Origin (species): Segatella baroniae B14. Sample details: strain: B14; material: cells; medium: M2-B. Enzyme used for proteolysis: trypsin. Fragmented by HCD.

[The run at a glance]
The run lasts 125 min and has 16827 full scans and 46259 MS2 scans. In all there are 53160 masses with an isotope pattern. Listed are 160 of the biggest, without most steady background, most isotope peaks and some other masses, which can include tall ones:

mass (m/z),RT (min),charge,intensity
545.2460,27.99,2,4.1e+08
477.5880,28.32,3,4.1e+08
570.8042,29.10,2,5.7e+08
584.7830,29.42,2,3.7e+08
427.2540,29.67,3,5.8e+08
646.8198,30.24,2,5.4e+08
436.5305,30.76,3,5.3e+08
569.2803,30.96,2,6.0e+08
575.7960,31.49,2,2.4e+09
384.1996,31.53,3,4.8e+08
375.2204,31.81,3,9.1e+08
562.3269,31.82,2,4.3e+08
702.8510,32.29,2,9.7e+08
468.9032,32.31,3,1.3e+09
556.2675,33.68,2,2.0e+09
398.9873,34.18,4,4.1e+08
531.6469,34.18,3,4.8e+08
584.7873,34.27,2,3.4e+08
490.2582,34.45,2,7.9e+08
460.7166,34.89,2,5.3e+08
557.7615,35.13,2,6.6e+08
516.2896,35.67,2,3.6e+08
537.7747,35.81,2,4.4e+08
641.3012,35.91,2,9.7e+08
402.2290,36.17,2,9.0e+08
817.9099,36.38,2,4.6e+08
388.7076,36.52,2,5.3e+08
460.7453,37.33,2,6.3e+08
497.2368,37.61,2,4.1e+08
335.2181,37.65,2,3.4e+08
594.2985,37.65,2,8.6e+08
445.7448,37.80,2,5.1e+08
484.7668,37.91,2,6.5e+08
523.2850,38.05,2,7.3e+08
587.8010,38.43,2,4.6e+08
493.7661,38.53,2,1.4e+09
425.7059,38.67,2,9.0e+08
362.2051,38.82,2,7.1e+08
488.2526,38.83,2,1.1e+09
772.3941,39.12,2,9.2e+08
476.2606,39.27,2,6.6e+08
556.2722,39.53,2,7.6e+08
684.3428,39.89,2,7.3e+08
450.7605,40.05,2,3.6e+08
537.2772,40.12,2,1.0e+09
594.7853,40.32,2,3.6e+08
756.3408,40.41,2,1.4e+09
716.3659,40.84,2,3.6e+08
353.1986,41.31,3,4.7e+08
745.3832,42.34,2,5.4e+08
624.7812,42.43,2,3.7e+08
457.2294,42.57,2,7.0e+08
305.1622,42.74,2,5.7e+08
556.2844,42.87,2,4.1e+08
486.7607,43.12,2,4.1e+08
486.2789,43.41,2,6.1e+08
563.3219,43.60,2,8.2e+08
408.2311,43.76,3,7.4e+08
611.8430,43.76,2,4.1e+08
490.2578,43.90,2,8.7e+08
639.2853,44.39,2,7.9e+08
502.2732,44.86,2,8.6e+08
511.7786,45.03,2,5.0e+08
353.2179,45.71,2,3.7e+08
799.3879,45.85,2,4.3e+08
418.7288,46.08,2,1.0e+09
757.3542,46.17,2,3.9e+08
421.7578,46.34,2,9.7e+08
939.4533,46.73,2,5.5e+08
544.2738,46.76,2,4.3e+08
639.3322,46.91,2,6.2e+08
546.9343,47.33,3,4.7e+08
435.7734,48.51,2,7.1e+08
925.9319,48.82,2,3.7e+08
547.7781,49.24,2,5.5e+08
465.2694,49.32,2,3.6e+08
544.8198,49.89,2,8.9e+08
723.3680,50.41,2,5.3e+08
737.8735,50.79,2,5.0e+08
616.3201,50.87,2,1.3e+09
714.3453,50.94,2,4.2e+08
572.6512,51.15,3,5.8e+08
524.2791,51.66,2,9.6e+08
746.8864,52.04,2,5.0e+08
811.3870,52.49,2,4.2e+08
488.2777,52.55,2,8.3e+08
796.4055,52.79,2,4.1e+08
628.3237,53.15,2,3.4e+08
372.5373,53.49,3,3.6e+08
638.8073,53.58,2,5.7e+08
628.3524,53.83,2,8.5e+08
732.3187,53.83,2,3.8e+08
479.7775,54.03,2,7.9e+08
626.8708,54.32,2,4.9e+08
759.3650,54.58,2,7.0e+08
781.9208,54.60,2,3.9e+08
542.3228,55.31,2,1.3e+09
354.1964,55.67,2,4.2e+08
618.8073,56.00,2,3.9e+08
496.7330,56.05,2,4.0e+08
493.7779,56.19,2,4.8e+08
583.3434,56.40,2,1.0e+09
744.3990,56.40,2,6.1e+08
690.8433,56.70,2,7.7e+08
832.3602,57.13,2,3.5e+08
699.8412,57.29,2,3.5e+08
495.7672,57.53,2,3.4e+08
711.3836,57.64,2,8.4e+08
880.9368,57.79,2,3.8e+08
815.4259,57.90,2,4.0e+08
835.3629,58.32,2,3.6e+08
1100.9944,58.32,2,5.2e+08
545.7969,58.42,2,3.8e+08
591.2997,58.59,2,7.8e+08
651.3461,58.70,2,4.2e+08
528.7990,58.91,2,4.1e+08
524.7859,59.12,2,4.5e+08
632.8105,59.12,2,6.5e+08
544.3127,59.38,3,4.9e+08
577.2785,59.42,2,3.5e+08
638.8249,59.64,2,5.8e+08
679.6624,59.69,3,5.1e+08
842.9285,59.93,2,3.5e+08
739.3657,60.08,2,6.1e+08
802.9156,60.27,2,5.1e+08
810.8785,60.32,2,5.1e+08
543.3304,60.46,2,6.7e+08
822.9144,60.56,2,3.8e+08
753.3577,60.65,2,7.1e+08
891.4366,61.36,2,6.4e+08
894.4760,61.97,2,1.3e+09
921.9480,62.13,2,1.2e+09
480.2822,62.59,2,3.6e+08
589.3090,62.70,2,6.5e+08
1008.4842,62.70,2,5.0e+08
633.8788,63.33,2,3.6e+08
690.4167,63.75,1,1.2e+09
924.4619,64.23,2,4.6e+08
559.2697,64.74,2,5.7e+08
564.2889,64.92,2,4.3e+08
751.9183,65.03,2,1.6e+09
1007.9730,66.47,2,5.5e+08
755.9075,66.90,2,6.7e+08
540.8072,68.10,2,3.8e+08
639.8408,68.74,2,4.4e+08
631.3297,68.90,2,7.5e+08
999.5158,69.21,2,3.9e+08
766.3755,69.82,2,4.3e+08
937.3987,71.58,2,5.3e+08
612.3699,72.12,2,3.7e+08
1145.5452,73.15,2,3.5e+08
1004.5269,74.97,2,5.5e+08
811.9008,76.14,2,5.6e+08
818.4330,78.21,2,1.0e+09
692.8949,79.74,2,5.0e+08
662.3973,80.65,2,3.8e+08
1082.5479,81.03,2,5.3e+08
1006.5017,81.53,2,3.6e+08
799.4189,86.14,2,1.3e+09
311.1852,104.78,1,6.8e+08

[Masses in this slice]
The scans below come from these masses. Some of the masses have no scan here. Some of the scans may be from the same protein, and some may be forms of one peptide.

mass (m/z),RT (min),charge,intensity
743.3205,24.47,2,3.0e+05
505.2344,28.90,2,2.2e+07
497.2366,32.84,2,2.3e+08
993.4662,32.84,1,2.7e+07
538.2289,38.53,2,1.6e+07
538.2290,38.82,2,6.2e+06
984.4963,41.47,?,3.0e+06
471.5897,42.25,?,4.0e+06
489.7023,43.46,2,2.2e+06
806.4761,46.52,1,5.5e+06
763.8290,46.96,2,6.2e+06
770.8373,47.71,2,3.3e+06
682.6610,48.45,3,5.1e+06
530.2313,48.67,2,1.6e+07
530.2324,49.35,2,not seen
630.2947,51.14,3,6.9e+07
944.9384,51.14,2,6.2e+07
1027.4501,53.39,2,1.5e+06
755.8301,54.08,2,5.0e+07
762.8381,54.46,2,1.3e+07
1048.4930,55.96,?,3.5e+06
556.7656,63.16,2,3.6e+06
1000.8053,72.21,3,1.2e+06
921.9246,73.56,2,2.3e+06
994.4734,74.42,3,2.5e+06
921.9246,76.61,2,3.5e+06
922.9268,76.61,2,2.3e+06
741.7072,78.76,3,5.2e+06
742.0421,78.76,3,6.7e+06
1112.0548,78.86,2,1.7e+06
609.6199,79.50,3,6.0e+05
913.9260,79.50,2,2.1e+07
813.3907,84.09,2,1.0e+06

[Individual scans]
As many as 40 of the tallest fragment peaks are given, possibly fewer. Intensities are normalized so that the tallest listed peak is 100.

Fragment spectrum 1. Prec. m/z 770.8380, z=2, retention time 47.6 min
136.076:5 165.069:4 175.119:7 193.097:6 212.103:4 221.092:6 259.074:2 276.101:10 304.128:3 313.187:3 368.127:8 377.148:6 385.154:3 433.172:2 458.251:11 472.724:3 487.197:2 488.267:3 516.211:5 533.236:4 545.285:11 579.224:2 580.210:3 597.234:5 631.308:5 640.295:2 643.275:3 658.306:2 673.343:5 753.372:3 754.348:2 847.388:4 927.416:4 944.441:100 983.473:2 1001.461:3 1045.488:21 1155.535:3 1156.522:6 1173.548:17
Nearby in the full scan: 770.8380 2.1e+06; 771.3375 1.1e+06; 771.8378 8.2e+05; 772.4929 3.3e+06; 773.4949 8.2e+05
Proposed peptides:
1) GYM(+15.99)QTPC(+71.04)QSPWR (confidence 90%)
Peaks accounted for: 136.076 imm. Y, 175.119 y1, 193.097 a2, 221.092 b2, 276.101 int M(+15.99)Q, 304.128 b3-CH4SO, 368.127 b3, 377.148 int M(+15.99)QT, 458.251 y3, 472.724 y7 2+, 487.197 int PC(+71.04)QS, 533.236 b5-CH4SO, 545.285 y4, 579.224 b5-H2O, 580.210 b5-NH3, 597.234 b5, 673.343 y5, 847.388 y6, 927.416 y7-NH3, 944.441 y7, 1045.488 y8, 1155.535 y9-H2O, 1156.522 y9-NH3, 1173.548 y9

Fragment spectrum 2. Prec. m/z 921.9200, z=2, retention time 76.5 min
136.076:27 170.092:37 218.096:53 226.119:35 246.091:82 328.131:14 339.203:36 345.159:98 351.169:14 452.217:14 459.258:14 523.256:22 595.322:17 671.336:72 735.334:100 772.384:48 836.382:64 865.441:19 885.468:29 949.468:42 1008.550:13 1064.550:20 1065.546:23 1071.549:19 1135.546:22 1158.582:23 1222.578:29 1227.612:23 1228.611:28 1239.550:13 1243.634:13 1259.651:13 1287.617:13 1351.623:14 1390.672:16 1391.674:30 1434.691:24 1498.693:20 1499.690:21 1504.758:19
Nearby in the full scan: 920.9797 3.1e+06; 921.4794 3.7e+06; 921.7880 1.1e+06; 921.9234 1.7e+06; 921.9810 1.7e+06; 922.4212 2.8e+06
Proposed peptides:
1) NMVFESWLTPDATGM(+15.99)K (confidence 99%)
Peaks accounted for: 218.096 a2, 246.091 b2, 328.131 b3-NH3, 345.159 b3, 351.169 y3, 452.217 y4, 459.258 y5-CH4SO, 523.256 y5, 671.336 y7-CH4SO, 735.334 y7, 772.384 y8-CH4SO, 836.382 y8, 885.468 y9-CH4SO, 949.468 y9, 1071.549 y10-CH4SO, 1135.546 y10, 1158.582 y11-CH4SO, 1222.578 y11, 1287.617 y12-CH4SO, 1351.623 y12, 1434.691 y13-CH4SO, 1498.693 y13, 1499.690 y13 isotope

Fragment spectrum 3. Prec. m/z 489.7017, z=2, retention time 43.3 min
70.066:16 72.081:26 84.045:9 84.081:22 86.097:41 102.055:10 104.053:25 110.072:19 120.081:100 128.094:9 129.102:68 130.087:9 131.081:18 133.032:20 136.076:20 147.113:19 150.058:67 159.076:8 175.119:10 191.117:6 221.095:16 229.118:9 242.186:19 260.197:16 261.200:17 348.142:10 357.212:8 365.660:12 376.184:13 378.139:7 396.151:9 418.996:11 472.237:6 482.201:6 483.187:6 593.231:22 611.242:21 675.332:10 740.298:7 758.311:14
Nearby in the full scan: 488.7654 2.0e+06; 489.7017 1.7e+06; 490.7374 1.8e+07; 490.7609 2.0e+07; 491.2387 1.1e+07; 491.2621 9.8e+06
Proposed peptides:
1) EEHSQFAM (confidence 99%)
Peaks accounted for: 84.045 imm. E-H2O, 102.055 a1, 104.053 imm. M, 110.072 imm. H, 120.081 imm. F, 150.058 y1, 221.095 y2, 378.139 b3-H2O, 396.151 b3, 482.201 int EHSQ, 483.187 b4, 593.231 b5-H2O, 611.242 b5, 740.298 b6-H2O, 758.311 b6

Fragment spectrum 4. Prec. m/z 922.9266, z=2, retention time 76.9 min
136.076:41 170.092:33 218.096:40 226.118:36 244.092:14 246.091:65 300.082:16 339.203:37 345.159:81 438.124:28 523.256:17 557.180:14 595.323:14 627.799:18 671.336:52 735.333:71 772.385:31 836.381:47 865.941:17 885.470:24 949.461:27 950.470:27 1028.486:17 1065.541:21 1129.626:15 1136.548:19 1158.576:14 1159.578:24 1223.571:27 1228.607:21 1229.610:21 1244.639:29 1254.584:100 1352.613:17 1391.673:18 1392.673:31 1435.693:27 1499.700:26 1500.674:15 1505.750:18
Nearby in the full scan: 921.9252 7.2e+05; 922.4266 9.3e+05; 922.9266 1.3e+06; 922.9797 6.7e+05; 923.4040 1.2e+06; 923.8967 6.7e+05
Proposed peptides:
1) NMVFESWLTPDATGM(+15.99)K picked at isotope +2 (confidence 90%)
Peaks accounted for: 218.096 a2, 246.091 b2, 345.159 b3, 523.256 y5, 671.336 y7-CH4SO, 735.333 y7, 772.385 y8-CH4SO, 836.381 y8, 885.470 y9-CH4SO, 949.461 y9, 950.470 y9 isotope, 1158.576 y11-CH4SO, 1159.578 y11-CH4SO isotope

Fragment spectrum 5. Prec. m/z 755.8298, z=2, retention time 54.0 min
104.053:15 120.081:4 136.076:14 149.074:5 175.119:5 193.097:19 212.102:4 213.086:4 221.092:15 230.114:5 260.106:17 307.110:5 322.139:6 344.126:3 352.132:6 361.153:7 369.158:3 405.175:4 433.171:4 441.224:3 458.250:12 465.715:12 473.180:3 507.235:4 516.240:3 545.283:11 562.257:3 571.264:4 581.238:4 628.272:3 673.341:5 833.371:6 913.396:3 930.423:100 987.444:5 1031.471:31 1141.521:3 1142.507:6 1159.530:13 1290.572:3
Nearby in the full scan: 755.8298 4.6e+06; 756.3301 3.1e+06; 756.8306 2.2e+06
Against scan 1, this peptide measures about 30.02 Da lighter. Shared peaks include that scan's b2, y1, y3, y4 and y5.
Proposed peptides:
1) GYMQTPC(+57.02)QSPWR (confidence 99%)
Peaks accounted for: 104.053 imm. M, 136.076 imm. Y, 175.119 y1, 193.097 a2, 212.102 int QT-H2O, 221.092 b2, 230.114 int QT, 260.106 int MQ, 352.132 b3, 361.153 int MQT, 441.224 y3-NH3, 458.250 y3, 465.715 y7 2+, 473.180 int PC(+57.02)QS, 507.235 y8-H2O 2+, 516.240 y8 2+, 545.283 y4, 571.264 y9-H2O 2+, 581.238 b5, 673.341 y5, 833.371 y6, 913.396 y7-NH3, 930.423 y7, 1031.471 y8, 1141.521 y9-H2O, 1142.507 y9-NH3, 1159.530 y9, 1290.572 y10

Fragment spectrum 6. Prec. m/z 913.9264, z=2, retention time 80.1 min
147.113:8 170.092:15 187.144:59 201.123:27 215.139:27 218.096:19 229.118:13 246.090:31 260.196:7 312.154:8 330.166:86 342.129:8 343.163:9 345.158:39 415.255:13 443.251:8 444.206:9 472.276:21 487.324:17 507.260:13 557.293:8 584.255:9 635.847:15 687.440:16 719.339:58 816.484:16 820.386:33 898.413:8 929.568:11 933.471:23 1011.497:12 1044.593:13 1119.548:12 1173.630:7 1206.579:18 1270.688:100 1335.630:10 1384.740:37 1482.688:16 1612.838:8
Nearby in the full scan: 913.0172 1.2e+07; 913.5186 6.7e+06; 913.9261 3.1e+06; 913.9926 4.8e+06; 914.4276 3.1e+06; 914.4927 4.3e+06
Against scan 2, the neutral mass is about 15.99 Da lighter. The peaks in common include scan 2's b2 and b3. Shifted by that mass: scan 2's y5 to 507.260, y7 to 719.339, y8 to 820.386, y9 to 933.471, y10 to 1119.548.
Proposed peptides:
1) NMVFESWLTPDATGMK (confidence 99%)
Peaks accounted for: 147.113 y1, 218.096 a2, 246.090 b2, 345.158 b3, 507.260 y5, 719.339 y7, 820.386 y8, 933.471 y9, 1119.548 y10, 1206.579 y11, 1335.630 y12, 1482.688 y13
Probably mixed in: TIDINPEDIESINILK, 2+, precursor 913.99. Ions: 215.139 b2, 260.196 y2, 330.166 b3, 443.251 b4, 487.324 y4, 557.293 b5, 687.440 y6, 816.484 y7, 898.413 b8, 929.568 y8, 1011.497 b9, 1044.593 y9, 1173.630 y10, 1270.688 y11, 1612.838 y14

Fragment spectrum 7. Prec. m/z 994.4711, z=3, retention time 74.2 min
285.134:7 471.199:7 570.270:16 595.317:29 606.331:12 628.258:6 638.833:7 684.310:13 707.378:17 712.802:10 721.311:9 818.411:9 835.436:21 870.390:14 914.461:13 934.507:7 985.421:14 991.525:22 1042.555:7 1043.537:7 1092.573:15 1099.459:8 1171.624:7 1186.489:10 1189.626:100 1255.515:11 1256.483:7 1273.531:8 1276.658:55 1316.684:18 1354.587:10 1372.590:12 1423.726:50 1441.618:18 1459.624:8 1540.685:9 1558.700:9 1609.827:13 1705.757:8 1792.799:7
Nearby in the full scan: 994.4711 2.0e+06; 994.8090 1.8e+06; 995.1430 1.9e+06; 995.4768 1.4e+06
Proposed peptides:
1) FHDAVNWDNSSVSVFSPTGVQTSLQMK (confidence 99%)
Peaks accounted for: 285.134 b2, 471.199 b4, 570.270 b5, 595.317 y11 2+, 606.331 y5, 628.258 b11-H2O 2+, 638.833 y12 2+, 684.310 b6, 707.378 y6, 721.311 b13-H2O 2+, 818.411 y7-NH3, 835.436 y7, 870.390 b7, 934.507 y8, 985.421 b8, 991.525 y9, 1092.573 y10, 1099.459 b9, 1171.624 y11-H2O, 1186.489 b10, 1189.626 y11, 1255.515 b11-H2O, 1273.531 b11, 1276.658 y12, 1354.587 b12-H2O, 1372.590 b12, 1423.726 y13, 1441.618 b13-H2O, 1459.624 b13, 1540.685 b14-H2O, 1558.700 b14, 1609.827 y15, 1705.757 b15, 1792.799 b16

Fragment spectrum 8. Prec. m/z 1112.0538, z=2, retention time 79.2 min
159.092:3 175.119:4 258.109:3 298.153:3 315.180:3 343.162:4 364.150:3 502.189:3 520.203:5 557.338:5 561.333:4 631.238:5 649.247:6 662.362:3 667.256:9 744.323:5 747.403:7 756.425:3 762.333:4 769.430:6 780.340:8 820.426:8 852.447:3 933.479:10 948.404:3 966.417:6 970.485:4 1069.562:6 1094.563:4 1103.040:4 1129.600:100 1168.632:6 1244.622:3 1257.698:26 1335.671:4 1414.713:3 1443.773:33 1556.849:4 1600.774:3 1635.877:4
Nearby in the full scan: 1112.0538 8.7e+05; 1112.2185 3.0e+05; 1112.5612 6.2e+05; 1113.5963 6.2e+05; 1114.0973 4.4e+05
Proposed peptides:
1) SSTFDEIWKPVWGETATIR (confidence 90%)
Peaks accounted for: 159.092 imm. W, 175.119 y1, 258.109 b3-H2O, 315.180 int WK, 364.150 int TFD, 520.203 b5-H2O, 561.333 y5, 649.247 b6-H2O, 667.256 b6, 747.403 y7, 762.333 b7-H2O, 780.340 b7, 933.479 y8, 948.404 b8-H2O, 966.417 b8, 1129.600 y10, 1257.698 y11, 1443.773 y12, 1556.849 y13

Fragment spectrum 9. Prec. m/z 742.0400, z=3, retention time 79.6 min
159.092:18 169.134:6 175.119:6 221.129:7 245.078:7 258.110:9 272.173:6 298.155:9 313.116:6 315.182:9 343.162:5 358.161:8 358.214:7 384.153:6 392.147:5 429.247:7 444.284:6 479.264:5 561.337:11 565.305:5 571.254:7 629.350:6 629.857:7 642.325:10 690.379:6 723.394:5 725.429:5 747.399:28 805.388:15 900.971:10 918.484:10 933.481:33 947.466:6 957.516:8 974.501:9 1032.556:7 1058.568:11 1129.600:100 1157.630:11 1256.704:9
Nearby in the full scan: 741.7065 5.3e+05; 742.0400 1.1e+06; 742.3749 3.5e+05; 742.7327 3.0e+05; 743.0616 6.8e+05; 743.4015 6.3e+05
Proposed peptides:
1) SSTFDEIWKPVWGETATIR picked at isotope +1 (confidence 99%)
Peaks accounted for: 159.092 imm. W, 175.119 y1, 245.078 int DE, 258.110 b3-H2O, 315.182 int WK, 358.161 int DEI, 392.147 int FDE, 561.337 y5, 565.305 y10 2+, 629.350 y11 2+, 629.857 y11 2+ isotope, 690.379 y6, 747.399 y7, 900.971 y15 2+, 933.481 y8, 974.501 y16 2+, 1032.556 y9, 1129.600 y10

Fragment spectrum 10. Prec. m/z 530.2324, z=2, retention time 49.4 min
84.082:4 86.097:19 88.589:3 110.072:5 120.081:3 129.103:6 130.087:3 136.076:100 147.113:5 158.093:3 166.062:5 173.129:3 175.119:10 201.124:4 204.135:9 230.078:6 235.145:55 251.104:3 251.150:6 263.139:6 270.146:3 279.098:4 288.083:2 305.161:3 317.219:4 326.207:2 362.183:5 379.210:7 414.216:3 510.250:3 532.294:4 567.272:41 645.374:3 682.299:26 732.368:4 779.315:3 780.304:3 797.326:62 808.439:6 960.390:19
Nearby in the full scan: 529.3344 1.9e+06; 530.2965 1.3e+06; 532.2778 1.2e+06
Proposed peptides:
1) VYDDGMGFR (confidence 99%)
Peaks accounted for: 120.081 imm. F, 136.076 imm. Y, 158.093 y1-NH3, 175.119 y1, 235.145 a2, 251.104 int YD-CO, 263.139 b2, 279.098 int YD, 288.083 int DDG, 305.161 y2-NH3, 362.183 y3-NH3, 379.210 y3, 510.250 y4, 567.272 y5, 682.299 y6, 779.315 y7-H2O, 780.304 y7-NH3, 797.326 y7, 960.390 y8

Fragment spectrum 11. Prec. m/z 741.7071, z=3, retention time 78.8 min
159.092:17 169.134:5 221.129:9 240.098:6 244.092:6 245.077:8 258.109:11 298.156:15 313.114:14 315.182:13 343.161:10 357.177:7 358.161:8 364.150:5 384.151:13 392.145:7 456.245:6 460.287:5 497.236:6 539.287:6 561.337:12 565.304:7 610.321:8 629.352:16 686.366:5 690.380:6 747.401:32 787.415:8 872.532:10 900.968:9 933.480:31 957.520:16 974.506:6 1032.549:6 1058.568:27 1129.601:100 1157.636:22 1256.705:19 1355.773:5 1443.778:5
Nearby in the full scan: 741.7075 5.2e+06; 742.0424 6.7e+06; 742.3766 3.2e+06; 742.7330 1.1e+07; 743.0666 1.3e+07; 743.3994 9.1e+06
The same neutral mass as scan 8, in a different charge state and at about the same time. Shared peaks include that scan's y5, y7, y8, y10 and y12.
Proposed peptides:
1) SSTFDEIWKPVWGETATIR (confidence 99%)
Peaks accounted for: 159.092 imm. W, 245.077 int DE, 258.109 b3-H2O, 315.182 int WK, 358.161 int DEI, 364.150 int TFD, 392.145 int FDE, 460.287 y4, 561.337 y5, 565.304 y10 2+, 629.352 y11 2+, 690.380 y6, 747.401 y7, 900.968 y15 2+, 933.480 y8, 974.506 y16 2+, 1032.549 y9, 1129.601 y10, 1443.778 y12

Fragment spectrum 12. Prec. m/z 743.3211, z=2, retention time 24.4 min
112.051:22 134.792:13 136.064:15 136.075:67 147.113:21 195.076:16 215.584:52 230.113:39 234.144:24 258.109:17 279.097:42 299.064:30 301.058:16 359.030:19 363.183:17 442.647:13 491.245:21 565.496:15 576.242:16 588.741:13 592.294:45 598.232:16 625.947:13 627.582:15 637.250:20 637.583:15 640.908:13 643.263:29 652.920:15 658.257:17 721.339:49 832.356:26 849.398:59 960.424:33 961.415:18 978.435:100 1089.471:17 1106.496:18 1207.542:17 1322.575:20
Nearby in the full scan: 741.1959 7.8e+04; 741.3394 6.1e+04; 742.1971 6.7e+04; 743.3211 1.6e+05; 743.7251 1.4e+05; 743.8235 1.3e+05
Proposed peptides:
1) YDTQEQETQESK (confidence 99%)
Peaks accounted for: 136.075 imm. Y, 147.113 y1, 230.113 int TQ, 234.144 y2, 258.109 int QE, 279.097 b2, 363.183 y3, 491.245 y4, 592.294 y5, 637.250 b5, 721.339 y6, 849.398 y7, 960.424 y8-H2O, 961.415 y8-NH3, 978.435 y8, 1089.471 y9-NH3, 1106.496 y9, 1207.542 y10, 1322.575 y11

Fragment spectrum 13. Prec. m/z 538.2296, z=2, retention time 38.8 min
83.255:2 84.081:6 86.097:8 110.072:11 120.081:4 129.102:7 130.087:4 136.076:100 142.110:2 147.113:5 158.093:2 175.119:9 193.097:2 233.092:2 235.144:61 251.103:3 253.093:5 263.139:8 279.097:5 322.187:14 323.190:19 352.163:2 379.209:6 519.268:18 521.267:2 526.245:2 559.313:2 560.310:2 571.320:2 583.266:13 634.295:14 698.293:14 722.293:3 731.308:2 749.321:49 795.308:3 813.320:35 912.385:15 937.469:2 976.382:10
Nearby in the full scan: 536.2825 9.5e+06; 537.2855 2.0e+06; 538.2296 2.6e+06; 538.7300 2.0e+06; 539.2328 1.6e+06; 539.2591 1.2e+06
Compared with scan 10, the neutral mass is about 15.99 Da heavier. Recurring here: scan 10's b2, y1 and y3. Shifted by that mass: that scan's y4 to 526.245, y5 to 583.266, y6 to 698.293, y7 to 813.320, y8 to 976.382.
Proposed peptides:
1) VYDDGM(+15.99)GFR (confidence 99%)
Peaks accounted for: 120.081 imm. F, 136.076 imm. Y, 158.093 y1-NH3, 175.119 y1, 235.144 a2, 251.103 int YD-CO, 263.139 b2, 279.097 int YD, 322.187 y2, 379.209 y3, 519.268 y5-CH4SO, 526.245 y4, 583.266 y5, 634.295 y6-CH4SO, 698.293 y6, 749.321 y7-CH4SO, 795.308 y7-H2O, 813.320 y7, 912.385 y8-CH4SO, 976.382 y8

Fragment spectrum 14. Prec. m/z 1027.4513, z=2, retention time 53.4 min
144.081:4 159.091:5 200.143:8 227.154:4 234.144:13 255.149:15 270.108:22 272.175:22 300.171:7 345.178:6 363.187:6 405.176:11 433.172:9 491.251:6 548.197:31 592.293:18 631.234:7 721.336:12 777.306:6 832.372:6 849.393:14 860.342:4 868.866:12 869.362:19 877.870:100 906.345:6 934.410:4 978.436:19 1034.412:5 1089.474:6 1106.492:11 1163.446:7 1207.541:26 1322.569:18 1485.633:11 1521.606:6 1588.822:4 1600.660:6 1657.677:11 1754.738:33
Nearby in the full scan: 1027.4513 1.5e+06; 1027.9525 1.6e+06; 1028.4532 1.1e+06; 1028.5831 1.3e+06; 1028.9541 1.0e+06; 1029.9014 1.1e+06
Against scan 12, this peptide measures about 568.26 Da heavier. Recurring here: that scan's y3, y5, y6, y7, y8, y9, y10 and y11.
Proposed peptides:
1) WLPGDYDTQEQETQESK (confidence 99%)
Peaks accounted for: 159.091 imm. W, 234.144 y2, 270.108 int PGD, 272.175 a2, 300.171 b2, 345.178 y3-H2O, 363.187 y3, 433.172 int PGDY, 548.197 int PGDYD, 592.293 y5, 721.336 y6, 832.372 y7-NH3, 849.393 y7, 868.866 y15-H2O 2+, 869.362 y15-NH3 2+, 877.870 y15 2+, 934.410 y16 2+, 978.436 y8, 1089.474 y9-NH3, 1106.492 y9, 1207.541 y10, 1322.569 y11, 1485.633 y12, 1600.660 y13, 1657.677 y14, 1754.738 y15

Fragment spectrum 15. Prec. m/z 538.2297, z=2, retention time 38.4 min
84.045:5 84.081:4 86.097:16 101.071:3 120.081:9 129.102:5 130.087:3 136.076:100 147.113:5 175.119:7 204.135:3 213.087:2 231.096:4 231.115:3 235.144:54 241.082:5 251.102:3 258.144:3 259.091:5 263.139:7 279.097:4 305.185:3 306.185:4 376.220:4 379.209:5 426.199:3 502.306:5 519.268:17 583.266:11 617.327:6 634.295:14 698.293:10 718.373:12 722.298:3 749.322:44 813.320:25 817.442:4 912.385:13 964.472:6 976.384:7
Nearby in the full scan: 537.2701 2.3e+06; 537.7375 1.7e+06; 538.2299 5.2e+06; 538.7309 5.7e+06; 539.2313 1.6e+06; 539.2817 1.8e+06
The same precursor as scan 13 and at about the same time. The peaks in common include that scan's b2, y1, y3, y5, y6, y7 and y8.
Proposed peptides:
1) VYDDGM(+15.99)GFR (confidence 99%)
Peaks accounted for: 120.081 imm. F, 136.076 imm. Y, 175.119 y1, 235.144 a2, 251.102 int YD-CO, 263.139 b2, 279.097 int YD, 379.209 y3, 519.268 y5-CH4SO, 583.266 y5, 634.295 y6-CH4SO, 698.293 y6, 749.322 y7-CH4SO, 813.320 y7, 912.385 y8-CH4SO, 976.384 y8

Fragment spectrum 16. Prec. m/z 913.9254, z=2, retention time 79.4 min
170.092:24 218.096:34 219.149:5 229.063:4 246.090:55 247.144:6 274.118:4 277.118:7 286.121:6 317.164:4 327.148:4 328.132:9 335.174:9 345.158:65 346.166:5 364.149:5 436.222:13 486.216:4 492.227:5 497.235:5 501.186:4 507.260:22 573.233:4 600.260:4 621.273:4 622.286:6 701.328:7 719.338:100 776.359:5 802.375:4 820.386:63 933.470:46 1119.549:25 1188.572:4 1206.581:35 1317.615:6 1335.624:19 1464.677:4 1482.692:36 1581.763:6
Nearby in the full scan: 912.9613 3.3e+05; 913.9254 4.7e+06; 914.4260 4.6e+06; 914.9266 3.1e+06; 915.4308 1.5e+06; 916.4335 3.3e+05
Same precursor as scan 6. Shared peaks include scan 6's y5, y7, y8, y9, y10, y11, y12 and y13.
Proposed peptides:
1) NMVFESWLTPDATGMK (confidence 99%)
Peaks accounted for: 218.096 a2, 219.149 int VF-CO, 229.063 b2-NH3, 246.090 b2, 247.144 int VF, 274.118 int SW, 277.118 int FE, 317.164 a3, 327.148 b3-H2O, 328.132 b3-NH3, 335.174 y3, 345.158 b3, 364.149 int FES, 436.222 y4, 492.227 b4, 507.260 y5, 573.233 int PDATGM, 621.273 b5, 622.286 y6, 701.328 y7-H2O, 719.338 y7, 802.375 y8-H2O, 820.386 y8, 933.470 y9, 1119.549 y10, 1188.572 y11-H2O, 1206.581 y11, 1317.615 y12-H2O, 1335.624 y12, 1464.677 y13-H2O, 1482.692 y13, 1581.763 y14

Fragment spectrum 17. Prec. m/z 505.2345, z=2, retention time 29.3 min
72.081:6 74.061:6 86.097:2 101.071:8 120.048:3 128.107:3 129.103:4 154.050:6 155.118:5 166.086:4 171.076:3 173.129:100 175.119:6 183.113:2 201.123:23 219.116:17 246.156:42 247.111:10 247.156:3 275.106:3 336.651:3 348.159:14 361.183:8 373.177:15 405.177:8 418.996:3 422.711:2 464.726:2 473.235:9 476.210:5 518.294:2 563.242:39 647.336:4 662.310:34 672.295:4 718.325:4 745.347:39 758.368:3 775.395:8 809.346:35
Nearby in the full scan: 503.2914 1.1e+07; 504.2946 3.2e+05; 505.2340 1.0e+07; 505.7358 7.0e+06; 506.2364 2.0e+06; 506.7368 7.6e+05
Proposed peptides:
1) TVM(+15.99)VSDDAR (confidence 99%)
Peaks accounted for: 72.081 imm. V, 74.061 a1, 173.129 a2, 175.119 y1, 183.113 b2-H2O, 201.123 b2, 219.116 int VM(+15.99)-CO, 246.156 y2, 247.111 int VM(+15.99), 348.159 b3, 361.183 y3, 373.177 y7-CH4SO 2+, 405.177 y7 2+, 473.235 prec-CH4SO 2+, 476.210 y4, 563.242 y5, 662.310 y6, 745.347 y7-CH4SO, 809.346 y7

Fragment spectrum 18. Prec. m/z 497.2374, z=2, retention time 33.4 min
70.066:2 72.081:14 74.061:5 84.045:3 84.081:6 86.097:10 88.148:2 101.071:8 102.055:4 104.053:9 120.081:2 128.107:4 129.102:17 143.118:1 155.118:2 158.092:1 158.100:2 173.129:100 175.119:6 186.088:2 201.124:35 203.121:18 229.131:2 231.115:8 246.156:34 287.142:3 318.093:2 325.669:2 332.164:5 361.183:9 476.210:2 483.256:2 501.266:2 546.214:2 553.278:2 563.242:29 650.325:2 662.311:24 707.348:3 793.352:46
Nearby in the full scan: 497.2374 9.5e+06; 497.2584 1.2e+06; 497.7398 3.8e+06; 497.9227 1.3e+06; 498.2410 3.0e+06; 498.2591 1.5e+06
Relative to scan 17, the neutral mass is about 15.99 Da lighter. The peaks in common include that scan's b2, y1, y2, y3, y4, y5 and y6. Shifted by that mass: that scan's b3 to 332.164, y7 to 793.352.
Proposed peptides:
1) TVMVSDDAR (confidence 99%)
Peaks accounted for: 72.081 imm. V, 74.061 a1, 104.053 imm. M, 158.092 y1-NH3, 173.129 a2, 175.119 y1, 201.124 b2, 203.121 int VM-CO, 229.131 y2-NH3, 231.115 int VM, 246.156 y2, 318.093 int SDD, 332.164 b3, 361.183 y3, 476.210 y4, 546.214 y5-NH3, 563.242 y5, 662.311 y6, 793.352 y7

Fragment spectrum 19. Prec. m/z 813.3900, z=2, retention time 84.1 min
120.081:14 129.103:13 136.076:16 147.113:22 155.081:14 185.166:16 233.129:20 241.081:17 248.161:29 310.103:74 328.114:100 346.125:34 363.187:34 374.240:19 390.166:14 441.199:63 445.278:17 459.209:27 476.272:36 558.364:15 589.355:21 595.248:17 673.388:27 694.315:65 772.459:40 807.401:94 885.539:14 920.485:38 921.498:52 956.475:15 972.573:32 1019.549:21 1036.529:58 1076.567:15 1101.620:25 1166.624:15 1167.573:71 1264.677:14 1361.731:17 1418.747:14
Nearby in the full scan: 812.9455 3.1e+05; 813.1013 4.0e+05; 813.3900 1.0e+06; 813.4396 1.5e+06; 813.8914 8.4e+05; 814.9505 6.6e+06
Proposed peptides:
1) (+27.99)-ETSLMDGFQILDTK (confidence 60%)
2) ET(+27.99)SLMDGFQILDTK (confidence 25%)
3) none of these (confidence 15%)
Peaks accounted for under the best match: 120.081 imm. F, 129.103 y1-H2O, 147.113 y1, 241.081 b2-H2O, 248.161 y2, 328.114 b3-H2O, 346.125 b3, 363.187 y3, 441.199 b4-H2O, 459.209 b4, 476.272 y4, 589.355 y5, 921.498 y8, 1036.529 y9, 1167.573 y10

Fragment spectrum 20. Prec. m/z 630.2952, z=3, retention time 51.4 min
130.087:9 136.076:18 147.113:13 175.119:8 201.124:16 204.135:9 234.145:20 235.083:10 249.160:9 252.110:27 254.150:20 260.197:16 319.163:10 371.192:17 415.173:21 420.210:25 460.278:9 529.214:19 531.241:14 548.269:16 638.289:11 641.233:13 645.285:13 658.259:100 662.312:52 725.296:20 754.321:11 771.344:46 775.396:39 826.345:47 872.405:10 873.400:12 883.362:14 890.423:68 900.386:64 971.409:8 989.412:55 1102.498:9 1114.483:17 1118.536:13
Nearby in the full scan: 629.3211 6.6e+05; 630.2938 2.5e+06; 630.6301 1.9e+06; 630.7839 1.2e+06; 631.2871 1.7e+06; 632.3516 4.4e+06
Proposed peptides:
1) NHYNELEVDLNQGESK (confidence 99%)
Peaks accounted for: 130.087 y1-NH3, 136.076 imm. Y, 147.113 y1, 234.145 y2, 235.083 b2-NH3, 252.110 b2, 415.173 b3, 420.210 y4, 529.214 b4, 531.241 y5-NH3, 548.269 y5, 641.233 b5-NH3, 645.285 y6-NH3, 658.259 b5, 662.312 y6, 754.321 b6-NH3, 771.344 b6, 775.396 y7, 872.405 y8-H2O, 873.400 y8-NH3, 883.362 b7-NH3, 890.423 y8, 900.386 b7, 1114.483 b9, 1118.536 y10

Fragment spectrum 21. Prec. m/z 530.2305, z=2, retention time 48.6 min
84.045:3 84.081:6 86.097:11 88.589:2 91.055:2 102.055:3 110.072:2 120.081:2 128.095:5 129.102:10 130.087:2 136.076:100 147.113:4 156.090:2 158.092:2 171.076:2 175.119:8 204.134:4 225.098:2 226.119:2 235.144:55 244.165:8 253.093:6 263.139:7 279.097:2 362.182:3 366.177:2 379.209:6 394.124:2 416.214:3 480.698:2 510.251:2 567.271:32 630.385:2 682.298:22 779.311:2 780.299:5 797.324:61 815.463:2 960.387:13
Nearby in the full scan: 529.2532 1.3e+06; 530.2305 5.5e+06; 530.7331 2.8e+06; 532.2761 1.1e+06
The same precursor as scan 10. Recurring here: scan 10's b2, y1, y3, y4, y5, y6, y7 and y8.
Proposed peptides:
1) VYDDGMGFR (confidence 99%)
Peaks accounted for: 120.081 imm. F, 136.076 imm. Y, 158.092 y1-NH3, 175.119 y1, 235.144 a2, 263.139 b2, 279.097 int YD, 362.182 y3-NH3, 379.209 y3, 394.124 int YDD, 480.698 y8 2+, 510.251 y4, 567.271 y5, 682.298 y6, 779.311 y7-H2O, 780.299 y7-NH3, 797.324 y7, 960.387 y8

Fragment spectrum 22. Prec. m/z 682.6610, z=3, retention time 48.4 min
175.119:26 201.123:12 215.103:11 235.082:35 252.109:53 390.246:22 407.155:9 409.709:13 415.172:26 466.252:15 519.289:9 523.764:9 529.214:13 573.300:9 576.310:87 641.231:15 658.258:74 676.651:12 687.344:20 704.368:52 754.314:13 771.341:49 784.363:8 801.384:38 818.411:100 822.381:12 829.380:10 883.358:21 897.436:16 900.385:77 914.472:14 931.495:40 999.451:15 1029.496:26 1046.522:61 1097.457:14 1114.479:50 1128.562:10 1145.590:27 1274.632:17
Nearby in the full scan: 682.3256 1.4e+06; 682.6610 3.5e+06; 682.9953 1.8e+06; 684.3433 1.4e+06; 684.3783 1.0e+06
Proposed peptides:
1) NHYNELEVDLNQGESKR picked at isotope +1 (confidence 99%)
Peaks accounted for: 175.119 y1, 215.103 int VD, 235.082 b2-NH3, 252.109 b2, 390.246 y3, 407.155 int YNE, 409.709 y7 2+, 415.172 b3, 466.252 y8 2+, 519.289 y4, 523.764 y9 2+, 529.214 b4, 573.300 y10 2+, 576.310 y5, 641.231 b5-NH3, 658.258 b5, 676.651 prec-NH3 3+, 687.344 y6-NH3, 704.368 y6, 754.314 b6-NH3, 771.341 b6, 801.384 y7-NH3, 818.411 y7, 883.358 b7-NH3, 897.436 y15 2+, 900.385 b7, 914.472 y8-NH3, 931.495 y8, 999.451 b8, 1029.496 y9-NH3, 1046.522 y9, 1097.457 b9-NH3, 1114.479 b9, 1128.562 y10-NH3, 1145.590 y10, 1274.632 y11

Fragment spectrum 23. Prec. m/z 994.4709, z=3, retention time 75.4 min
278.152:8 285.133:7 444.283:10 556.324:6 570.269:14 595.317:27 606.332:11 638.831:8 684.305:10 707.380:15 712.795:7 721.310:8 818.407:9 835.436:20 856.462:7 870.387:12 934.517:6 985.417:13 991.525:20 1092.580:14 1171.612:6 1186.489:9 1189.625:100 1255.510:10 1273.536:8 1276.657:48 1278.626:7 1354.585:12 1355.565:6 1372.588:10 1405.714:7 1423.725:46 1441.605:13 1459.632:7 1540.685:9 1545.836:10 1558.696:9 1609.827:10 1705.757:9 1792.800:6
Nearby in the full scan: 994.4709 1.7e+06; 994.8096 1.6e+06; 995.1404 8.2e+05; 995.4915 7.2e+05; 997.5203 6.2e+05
Same precursor as scan 7. The peaks in common include that scan's y9, y10, y11, y11 2+, y12, y12 2+, y13 and y15.
Proposed peptides:
1) FHDAVNWDNSSVSVFSPTGVQTSLQMK (confidence 99%)
Peaks accounted for: 278.152 y2, 285.133 b2, 570.269 b5, 595.317 y11 2+, 606.332 y5, 638.831 y12 2+, 684.305 b6, 707.380 y6, 721.310 b13-H2O 2+, 818.407 y7-NH3, 835.436 y7, 870.387 b7, 934.517 y8, 985.417 b8, 991.525 y9, 1092.580 y10, 1171.612 y11-H2O, 1186.489 b10, 1189.625 y11, 1255.510 b11-H2O, 1273.536 b11, 1276.657 y12, 1354.585 b12-H2O, 1355.565 b12-NH3, 1372.588 b12, 1405.714 y13-H2O, 1423.725 y13, 1441.605 b13-H2O, 1459.632 b13, 1540.685 b14-H2O, 1558.696 b14, 1609.827 y15, 1705.757 b15, 1792.800 b16

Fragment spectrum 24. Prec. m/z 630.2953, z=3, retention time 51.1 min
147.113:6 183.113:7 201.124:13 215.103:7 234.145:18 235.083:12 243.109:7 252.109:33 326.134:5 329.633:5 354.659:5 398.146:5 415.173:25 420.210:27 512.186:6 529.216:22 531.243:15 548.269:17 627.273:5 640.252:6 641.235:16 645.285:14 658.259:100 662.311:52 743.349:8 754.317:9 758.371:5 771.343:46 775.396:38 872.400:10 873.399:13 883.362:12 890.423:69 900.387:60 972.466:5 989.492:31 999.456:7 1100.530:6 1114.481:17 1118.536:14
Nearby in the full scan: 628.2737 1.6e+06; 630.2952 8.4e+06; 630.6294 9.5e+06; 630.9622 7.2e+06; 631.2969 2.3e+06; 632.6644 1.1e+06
Same precursor as scan 20 and at about the same time. Recurring here: that scan's y1, y2, y4, y5, y6, y7, y8 and y10.
Proposed peptides:
1) NHYNELEVDLNQGESK (confidence 99%)
Peaks accounted for: 147.113 y1, 215.103 int VD, 234.145 y2, 235.083 b2-NH3, 243.109 int NQ, 252.109 b2, 329.633 b5 2+, 398.146 b3-NH3, 415.173 b3, 420.210 y4, 512.186 b4-NH3, 529.216 b4, 531.243 y5-NH3, 548.269 y5, 640.252 b5-H2O, 641.235 b5-NH3, 645.285 y6-NH3, 658.259 b5, 662.311 y6, 743.349 a6, 754.317 b6-NH3, 758.371 y7-NH3, 771.343 b6, 775.396 y7, 873.399 y8-NH3, 883.362 b7-NH3, 890.423 y8, 900.387 b7, 972.466 y9-NH3, 989.492 y9, 999.456 b8, 1100.530 y10-H2O, 1114.481 b9, 1118.536 y10

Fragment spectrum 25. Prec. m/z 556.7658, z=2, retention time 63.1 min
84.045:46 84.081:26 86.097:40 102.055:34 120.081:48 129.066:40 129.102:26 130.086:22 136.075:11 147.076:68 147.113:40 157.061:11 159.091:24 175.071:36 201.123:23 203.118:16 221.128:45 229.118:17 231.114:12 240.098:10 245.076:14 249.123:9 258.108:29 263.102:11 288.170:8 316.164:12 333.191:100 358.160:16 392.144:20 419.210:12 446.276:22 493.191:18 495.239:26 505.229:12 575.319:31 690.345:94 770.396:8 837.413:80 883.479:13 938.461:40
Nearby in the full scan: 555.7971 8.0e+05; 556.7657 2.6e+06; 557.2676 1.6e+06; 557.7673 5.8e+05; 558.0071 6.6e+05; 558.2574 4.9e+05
Proposed peptides:
1) SSTFDEIWK (confidence 99%)
Peaks accounted for: 84.045 imm. E-H2O, 84.081 imm. K-NH3, 86.097 imm. L/I, 102.055 imm. E, 120.081 imm. F, 129.102 y1-H2O, 130.086 y1-NH3, 147.076 a2, 147.113 y1, 157.061 b2-H2O, 159.091 imm. W, 175.071 b2, 221.128 int TF-CO, 231.114 int TF-H2O, 245.076 int DE, 249.123 int TF, 258.108 b3-H2O, 263.102 int FD, 316.164 y2-NH3, 333.191 y2, 358.160 int DEI, 392.144 int FDE, 419.210 y6 2+, 446.276 y3, 493.191 int TFDE, 505.229 int FDEI, 575.319 y4, 690.345 y5, 837.413 y6, 938.461 y7

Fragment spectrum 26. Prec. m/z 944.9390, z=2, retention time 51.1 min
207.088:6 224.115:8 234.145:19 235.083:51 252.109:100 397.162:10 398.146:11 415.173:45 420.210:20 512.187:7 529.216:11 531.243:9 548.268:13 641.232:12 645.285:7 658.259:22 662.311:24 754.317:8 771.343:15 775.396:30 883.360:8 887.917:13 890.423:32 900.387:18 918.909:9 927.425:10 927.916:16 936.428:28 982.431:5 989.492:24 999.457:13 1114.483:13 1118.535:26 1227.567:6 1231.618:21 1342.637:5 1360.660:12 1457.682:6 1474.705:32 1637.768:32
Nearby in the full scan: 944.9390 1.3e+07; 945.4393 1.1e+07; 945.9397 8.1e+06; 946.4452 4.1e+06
The same neutral mass as scan 20, in a different charge state and at about the same time. Shared peaks include that scan's b9, y2, y4, y5, y6, y7, y8 and y10.
Proposed peptides:
1) NHYNELEVDLNQGESK (confidence 99%)
Peaks accounted for: 224.115 a2, 234.145 y2, 235.083 b2-NH3, 252.109 b2, 397.162 b3-H2O, 398.146 b3-NH3, 415.173 b3, 420.210 y4, 512.187 b4-NH3, 529.216 b4, 531.243 y5-NH3, 548.268 y5, 641.232 b5-NH3, 645.285 y6-NH3, 658.259 b5, 662.311 y6, 754.317 b6-NH3, 771.343 b6, 775.396 y7, 883.360 b7-NH3, 887.917 y15 2+, 890.423 y8, 900.387 b7, 936.428 prec-NH3 2+, 982.431 b8-NH3, 989.492 y9, 999.457 b8, 1114.483 b9, 1118.535 y10, 1227.567 b10, 1231.618 y11, 1360.660 y12, 1457.682 y13-NH3, 1474.705 y13, 1637.768 y14

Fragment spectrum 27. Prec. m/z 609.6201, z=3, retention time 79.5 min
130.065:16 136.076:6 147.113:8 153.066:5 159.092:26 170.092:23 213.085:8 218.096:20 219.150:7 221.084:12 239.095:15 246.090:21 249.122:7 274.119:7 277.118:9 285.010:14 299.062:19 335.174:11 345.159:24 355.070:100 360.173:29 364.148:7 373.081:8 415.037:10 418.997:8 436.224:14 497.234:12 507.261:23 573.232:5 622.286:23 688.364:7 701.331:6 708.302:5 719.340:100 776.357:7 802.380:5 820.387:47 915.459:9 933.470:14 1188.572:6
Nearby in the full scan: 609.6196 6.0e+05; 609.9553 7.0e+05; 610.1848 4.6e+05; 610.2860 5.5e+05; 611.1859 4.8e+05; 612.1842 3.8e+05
The same neutral mass as scan 6, at another charge. Shared peaks include scan 6's b2, b3, y1, y5, y7, y8 and y9.
Proposed peptides:
1) NMVFESWLTPDATGMK (confidence 99%)
Peaks accounted for: 147.113 y1, 159.092 imm. W, 213.085 int PD, 218.096 a2, 246.090 b2, 249.122 int FE-CO, 274.119 int SW, 277.118 int FE, 335.174 y3, 345.159 b3, 360.173 y7 2+, 364.148 int FES, 436.224 y4, 507.261 y5, 573.232 int PDATGM, 622.286 y6, 701.331 y7-H2O, 708.302 b6, 719.340 y7, 802.380 y8-H2O, 820.387 y8, 915.459 y9-H2O, 933.470 y9, 1188.572 y11-H2O

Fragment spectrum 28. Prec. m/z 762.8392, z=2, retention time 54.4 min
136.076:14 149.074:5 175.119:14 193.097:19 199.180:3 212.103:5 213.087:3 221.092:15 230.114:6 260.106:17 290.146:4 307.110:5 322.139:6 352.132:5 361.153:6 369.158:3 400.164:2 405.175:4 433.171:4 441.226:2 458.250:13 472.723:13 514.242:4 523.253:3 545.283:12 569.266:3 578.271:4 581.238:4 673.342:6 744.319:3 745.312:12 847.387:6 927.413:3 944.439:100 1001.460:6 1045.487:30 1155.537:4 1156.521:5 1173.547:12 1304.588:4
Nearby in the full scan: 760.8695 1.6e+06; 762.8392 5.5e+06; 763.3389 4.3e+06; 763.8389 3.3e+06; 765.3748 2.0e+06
Relative to scan 5, the neutral mass is about 14.02 Da heavier. Shared peaks include that scan's b2, b3, b5, y1, y3, y4 and y5. Moved by the same mass, divided by the ion's charge: that scan's y6 to 847.387, y7 to 944.439, y7 2+ to 472.723, y8 to 1045.487, y8 2+ to 523.253.
Proposed peptides:
1) GYMQTPC(+71.04)QSPWR (confidence 90%)
Peaks accounted for: 136.076 imm. Y, 175.119 y1, 193.097 a2, 212.103 int QT-H2O, 221.092 b2, 230.114 int QT, 260.106 int MQ, 352.132 b3, 361.153 int MQT, 400.164 int PC(+71.04)Q, 441.226 y3-NH3, 458.250 y3, 472.723 y7 2+, 514.242 y8-H2O 2+, 523.253 y8 2+, 545.283 y4, 578.271 y9-H2O 2+, 581.238 b5, 673.342 y5, 847.387 y6, 927.413 y7-NH3, 944.439 y7, 1045.487 y8, 1155.537 y9-H2O, 1156.521 y9-NH3, 1173.547 y9, 1304.588 y10

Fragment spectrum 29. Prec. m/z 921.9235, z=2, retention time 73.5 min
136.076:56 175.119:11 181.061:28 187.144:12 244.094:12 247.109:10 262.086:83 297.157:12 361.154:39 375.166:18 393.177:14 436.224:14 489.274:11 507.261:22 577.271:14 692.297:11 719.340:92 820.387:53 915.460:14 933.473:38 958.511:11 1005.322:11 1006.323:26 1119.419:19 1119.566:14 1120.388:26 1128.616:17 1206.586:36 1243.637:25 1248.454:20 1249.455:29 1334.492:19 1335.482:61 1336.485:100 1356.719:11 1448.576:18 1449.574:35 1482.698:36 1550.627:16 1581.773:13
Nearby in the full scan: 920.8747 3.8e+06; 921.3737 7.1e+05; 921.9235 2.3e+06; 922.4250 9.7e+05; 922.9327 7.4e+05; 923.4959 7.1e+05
Relative to scan 27, this peptide measures about 15.99 Da heavier. Recurring here: that scan's y4, y5, y7, y8 and y9. Shifted by that mass: scan 27's b2 to 262.086, b3 to 361.154.
Proposed peptides:
1) NM(+15.99)VFESWLTPDATGMK (confidence 99%)
Peaks accounted for: 262.086 b2, 297.157 b3-CH4SO, 361.154 b3, 436.224 y4, 507.261 y5, 719.340 y7, 820.387 y8, 915.460 y9-H2O, 933.473 y9, 1206.586 y11, 1482.698 y13, 1581.773 y14

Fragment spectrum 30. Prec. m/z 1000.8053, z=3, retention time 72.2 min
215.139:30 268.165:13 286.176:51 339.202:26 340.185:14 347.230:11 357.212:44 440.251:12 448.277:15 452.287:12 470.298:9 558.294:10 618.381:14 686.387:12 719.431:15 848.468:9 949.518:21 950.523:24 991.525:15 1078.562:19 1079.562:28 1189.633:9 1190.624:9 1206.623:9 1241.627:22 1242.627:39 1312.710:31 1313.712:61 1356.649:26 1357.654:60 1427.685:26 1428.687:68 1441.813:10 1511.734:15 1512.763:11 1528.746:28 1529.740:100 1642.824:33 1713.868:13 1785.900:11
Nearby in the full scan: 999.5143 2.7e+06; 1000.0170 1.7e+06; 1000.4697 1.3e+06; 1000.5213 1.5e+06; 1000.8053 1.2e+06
Proposed peptides: no confident match

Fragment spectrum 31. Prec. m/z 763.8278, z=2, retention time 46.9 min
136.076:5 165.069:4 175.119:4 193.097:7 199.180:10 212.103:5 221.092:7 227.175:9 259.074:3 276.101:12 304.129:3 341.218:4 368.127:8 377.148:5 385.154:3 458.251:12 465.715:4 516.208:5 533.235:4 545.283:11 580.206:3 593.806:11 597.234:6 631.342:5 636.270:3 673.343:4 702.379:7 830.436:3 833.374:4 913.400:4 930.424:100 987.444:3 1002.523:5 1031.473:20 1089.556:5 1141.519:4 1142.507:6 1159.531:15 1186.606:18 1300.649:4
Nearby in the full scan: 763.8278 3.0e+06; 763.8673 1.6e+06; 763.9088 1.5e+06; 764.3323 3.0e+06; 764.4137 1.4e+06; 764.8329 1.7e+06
Relative to scan 1, the neutral mass is about 14.02 Da lighter. The peaks in common include that scan's b2, b3, b5, y1, y3, y4 and y5. Shifted by that mass, divided by the ion's charge: that scan's y6 to 833.374, y7 to 930.424, y7 2+ to 465.715, y8 to 1031.473, y9 to 1159.531.
Proposed peptides:
1) GYM(+15.99)QTPC(+57.02)QSPWR (confidence 99%)
Peaks accounted for: 136.076 imm. Y, 175.119 y1, 193.097 a2, 221.092 b2, 276.101 int M(+15.99)Q, 304.129 b3-CH4SO, 368.127 b3, 377.148 int M(+15.99)QT, 458.251 y3, 465.715 y7 2+, 533.235 b5-CH4SO, 545.283 y4, 580.206 b5-NH3, 597.234 b5, 673.343 y5, 833.374 y6, 913.400 y7-NH3, 930.424 y7, 1031.473 y8, 1141.519 y9-H2O, 1142.507 y9-NH3, 1159.531 y9
Probably mixed in: ILNPSATQAGNEIAK, 2+, precursor 763.91. Ions: 227.175 b2, 341.218 b3, 631.342 y6, 702.379 y7, 830.436 y8, 1002.523 y10, 1089.556 y11, 1186.606 y12, 1300.649 y13

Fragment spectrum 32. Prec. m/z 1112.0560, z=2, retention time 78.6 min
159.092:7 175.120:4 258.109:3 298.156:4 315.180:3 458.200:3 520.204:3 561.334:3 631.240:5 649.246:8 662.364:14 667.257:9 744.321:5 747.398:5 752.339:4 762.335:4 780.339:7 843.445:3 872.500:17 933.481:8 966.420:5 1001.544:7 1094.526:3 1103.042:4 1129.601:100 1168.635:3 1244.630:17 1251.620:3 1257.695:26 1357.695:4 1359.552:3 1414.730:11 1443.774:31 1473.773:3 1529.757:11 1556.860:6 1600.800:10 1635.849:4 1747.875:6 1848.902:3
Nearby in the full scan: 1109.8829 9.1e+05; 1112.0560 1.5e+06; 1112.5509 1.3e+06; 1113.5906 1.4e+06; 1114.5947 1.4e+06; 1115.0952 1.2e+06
The same neutral mass as scan 11, in a different charge state and at about the same time. Recurring here: scan 11's y5, y7, y8, y10 and y12.
Proposed peptides:
1) SSTFDEIWKPVWGETATIR (confidence 99%)
Peaks accounted for: 159.092 imm. W, 175.120 y1, 258.109 b3-H2O, 315.180 int WK, 520.204 b5-H2O, 561.334 y5, 649.246 b6-H2O, 667.257 b6, 747.398 y7, 762.335 b7-H2O, 780.339 b7, 843.445 y14 2+, 933.481 y8, 966.420 b8, 1094.526 b9, 1103.042 prec-H2O 2+, 1129.601 y10, 1257.695 y11, 1443.774 y12, 1556.860 y13
Probably mixed in: STWTFADGINEEPLPNYIR, 2+, precursor 1112.04. Ions: 662.364 y5, 872.500 y7, 1001.544 y8, 1244.630 y10, 1414.730 y12, 1529.757 y13, 1600.800 y14, 1747.875 y15, 1848.902 y16

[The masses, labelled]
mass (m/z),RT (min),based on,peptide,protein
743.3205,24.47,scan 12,YDTQEQETQESK,susB
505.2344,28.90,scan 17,TVM(+15.99)VSDDAR,susB
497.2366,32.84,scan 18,TVMVSDDAR,susB
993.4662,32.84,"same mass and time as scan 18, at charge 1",TVMVSDDAR,susB
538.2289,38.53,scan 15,VYDDGM(+15.99)GFR,susB
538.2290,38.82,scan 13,VYDDGM(+15.99)GFR,susB
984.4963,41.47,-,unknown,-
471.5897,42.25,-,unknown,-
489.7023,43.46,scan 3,EEHSQFAM,susB
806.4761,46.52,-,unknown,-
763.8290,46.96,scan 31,GYM(+15.99)QTPC(+57.02)QSPWR,susB
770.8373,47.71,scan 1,GYM(+15.99)QTPC(+71.04)QSPWR,susB
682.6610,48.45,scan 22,NHYNELEVDLNQGESKR picked at isotope +1,susB
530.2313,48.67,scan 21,VYDDGMGFR,susB
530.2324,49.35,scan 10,VYDDGMGFR,susB
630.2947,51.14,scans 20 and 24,NHYNELEVDLNQGESK,susB
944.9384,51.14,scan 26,NHYNELEVDLNQGESK,susB
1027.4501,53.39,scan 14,WLPGDYDTQEQETQESK,susB
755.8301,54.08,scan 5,GYMQTPC(+57.02)QSPWR,susB
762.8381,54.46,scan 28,GYMQTPC(+71.04)QSPWR,susB
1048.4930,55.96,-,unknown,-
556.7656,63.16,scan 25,SSTFDEIWK,susB
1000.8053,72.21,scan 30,unknown,-
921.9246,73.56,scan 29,NM(+15.99)VFESWLTPDATGMK,susB
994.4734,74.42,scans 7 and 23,FHDAVNWDNSSVSVFSPTGVQTSLQMK,susB
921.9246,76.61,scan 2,NMVFESWLTPDATGM(+15.99)K,susB
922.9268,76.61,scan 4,NMVFESWLTPDATGM(+15.99)K picked at isotope +2,susB
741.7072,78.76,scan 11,SSTFDEIWKPVWGETATIR,susB
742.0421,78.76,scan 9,SSTFDEIWKPVWGETATIR picked at isotope +1,susB
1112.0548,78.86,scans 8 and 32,SSTFDEIWKPVWGETATIR,susB
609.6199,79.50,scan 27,NMVFESWLTPDATGMK,susB
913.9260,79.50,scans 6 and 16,NMVFESWLTPDATGMK,susB
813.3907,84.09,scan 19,(+27.99)-ETSLMDGFQILDTK (site uncertain),susB

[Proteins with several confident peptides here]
- Scans 1, 2, 3, 4, 5, 6, 7, 8, 9, 10, 11, 12, 13, 14, 15, 16, 17, 18, 19, 20, 21, 22, 23, 24, 25, 26, 27, 28, 29, 31 and 32: 13 peptides of Alpha-glucosidase (susB, D8DXY7, Segatella baroniae). These scans cover residues 74-123, 131-139, 155-162, 170-186, 194-220 and 248-284 of its 710 residues.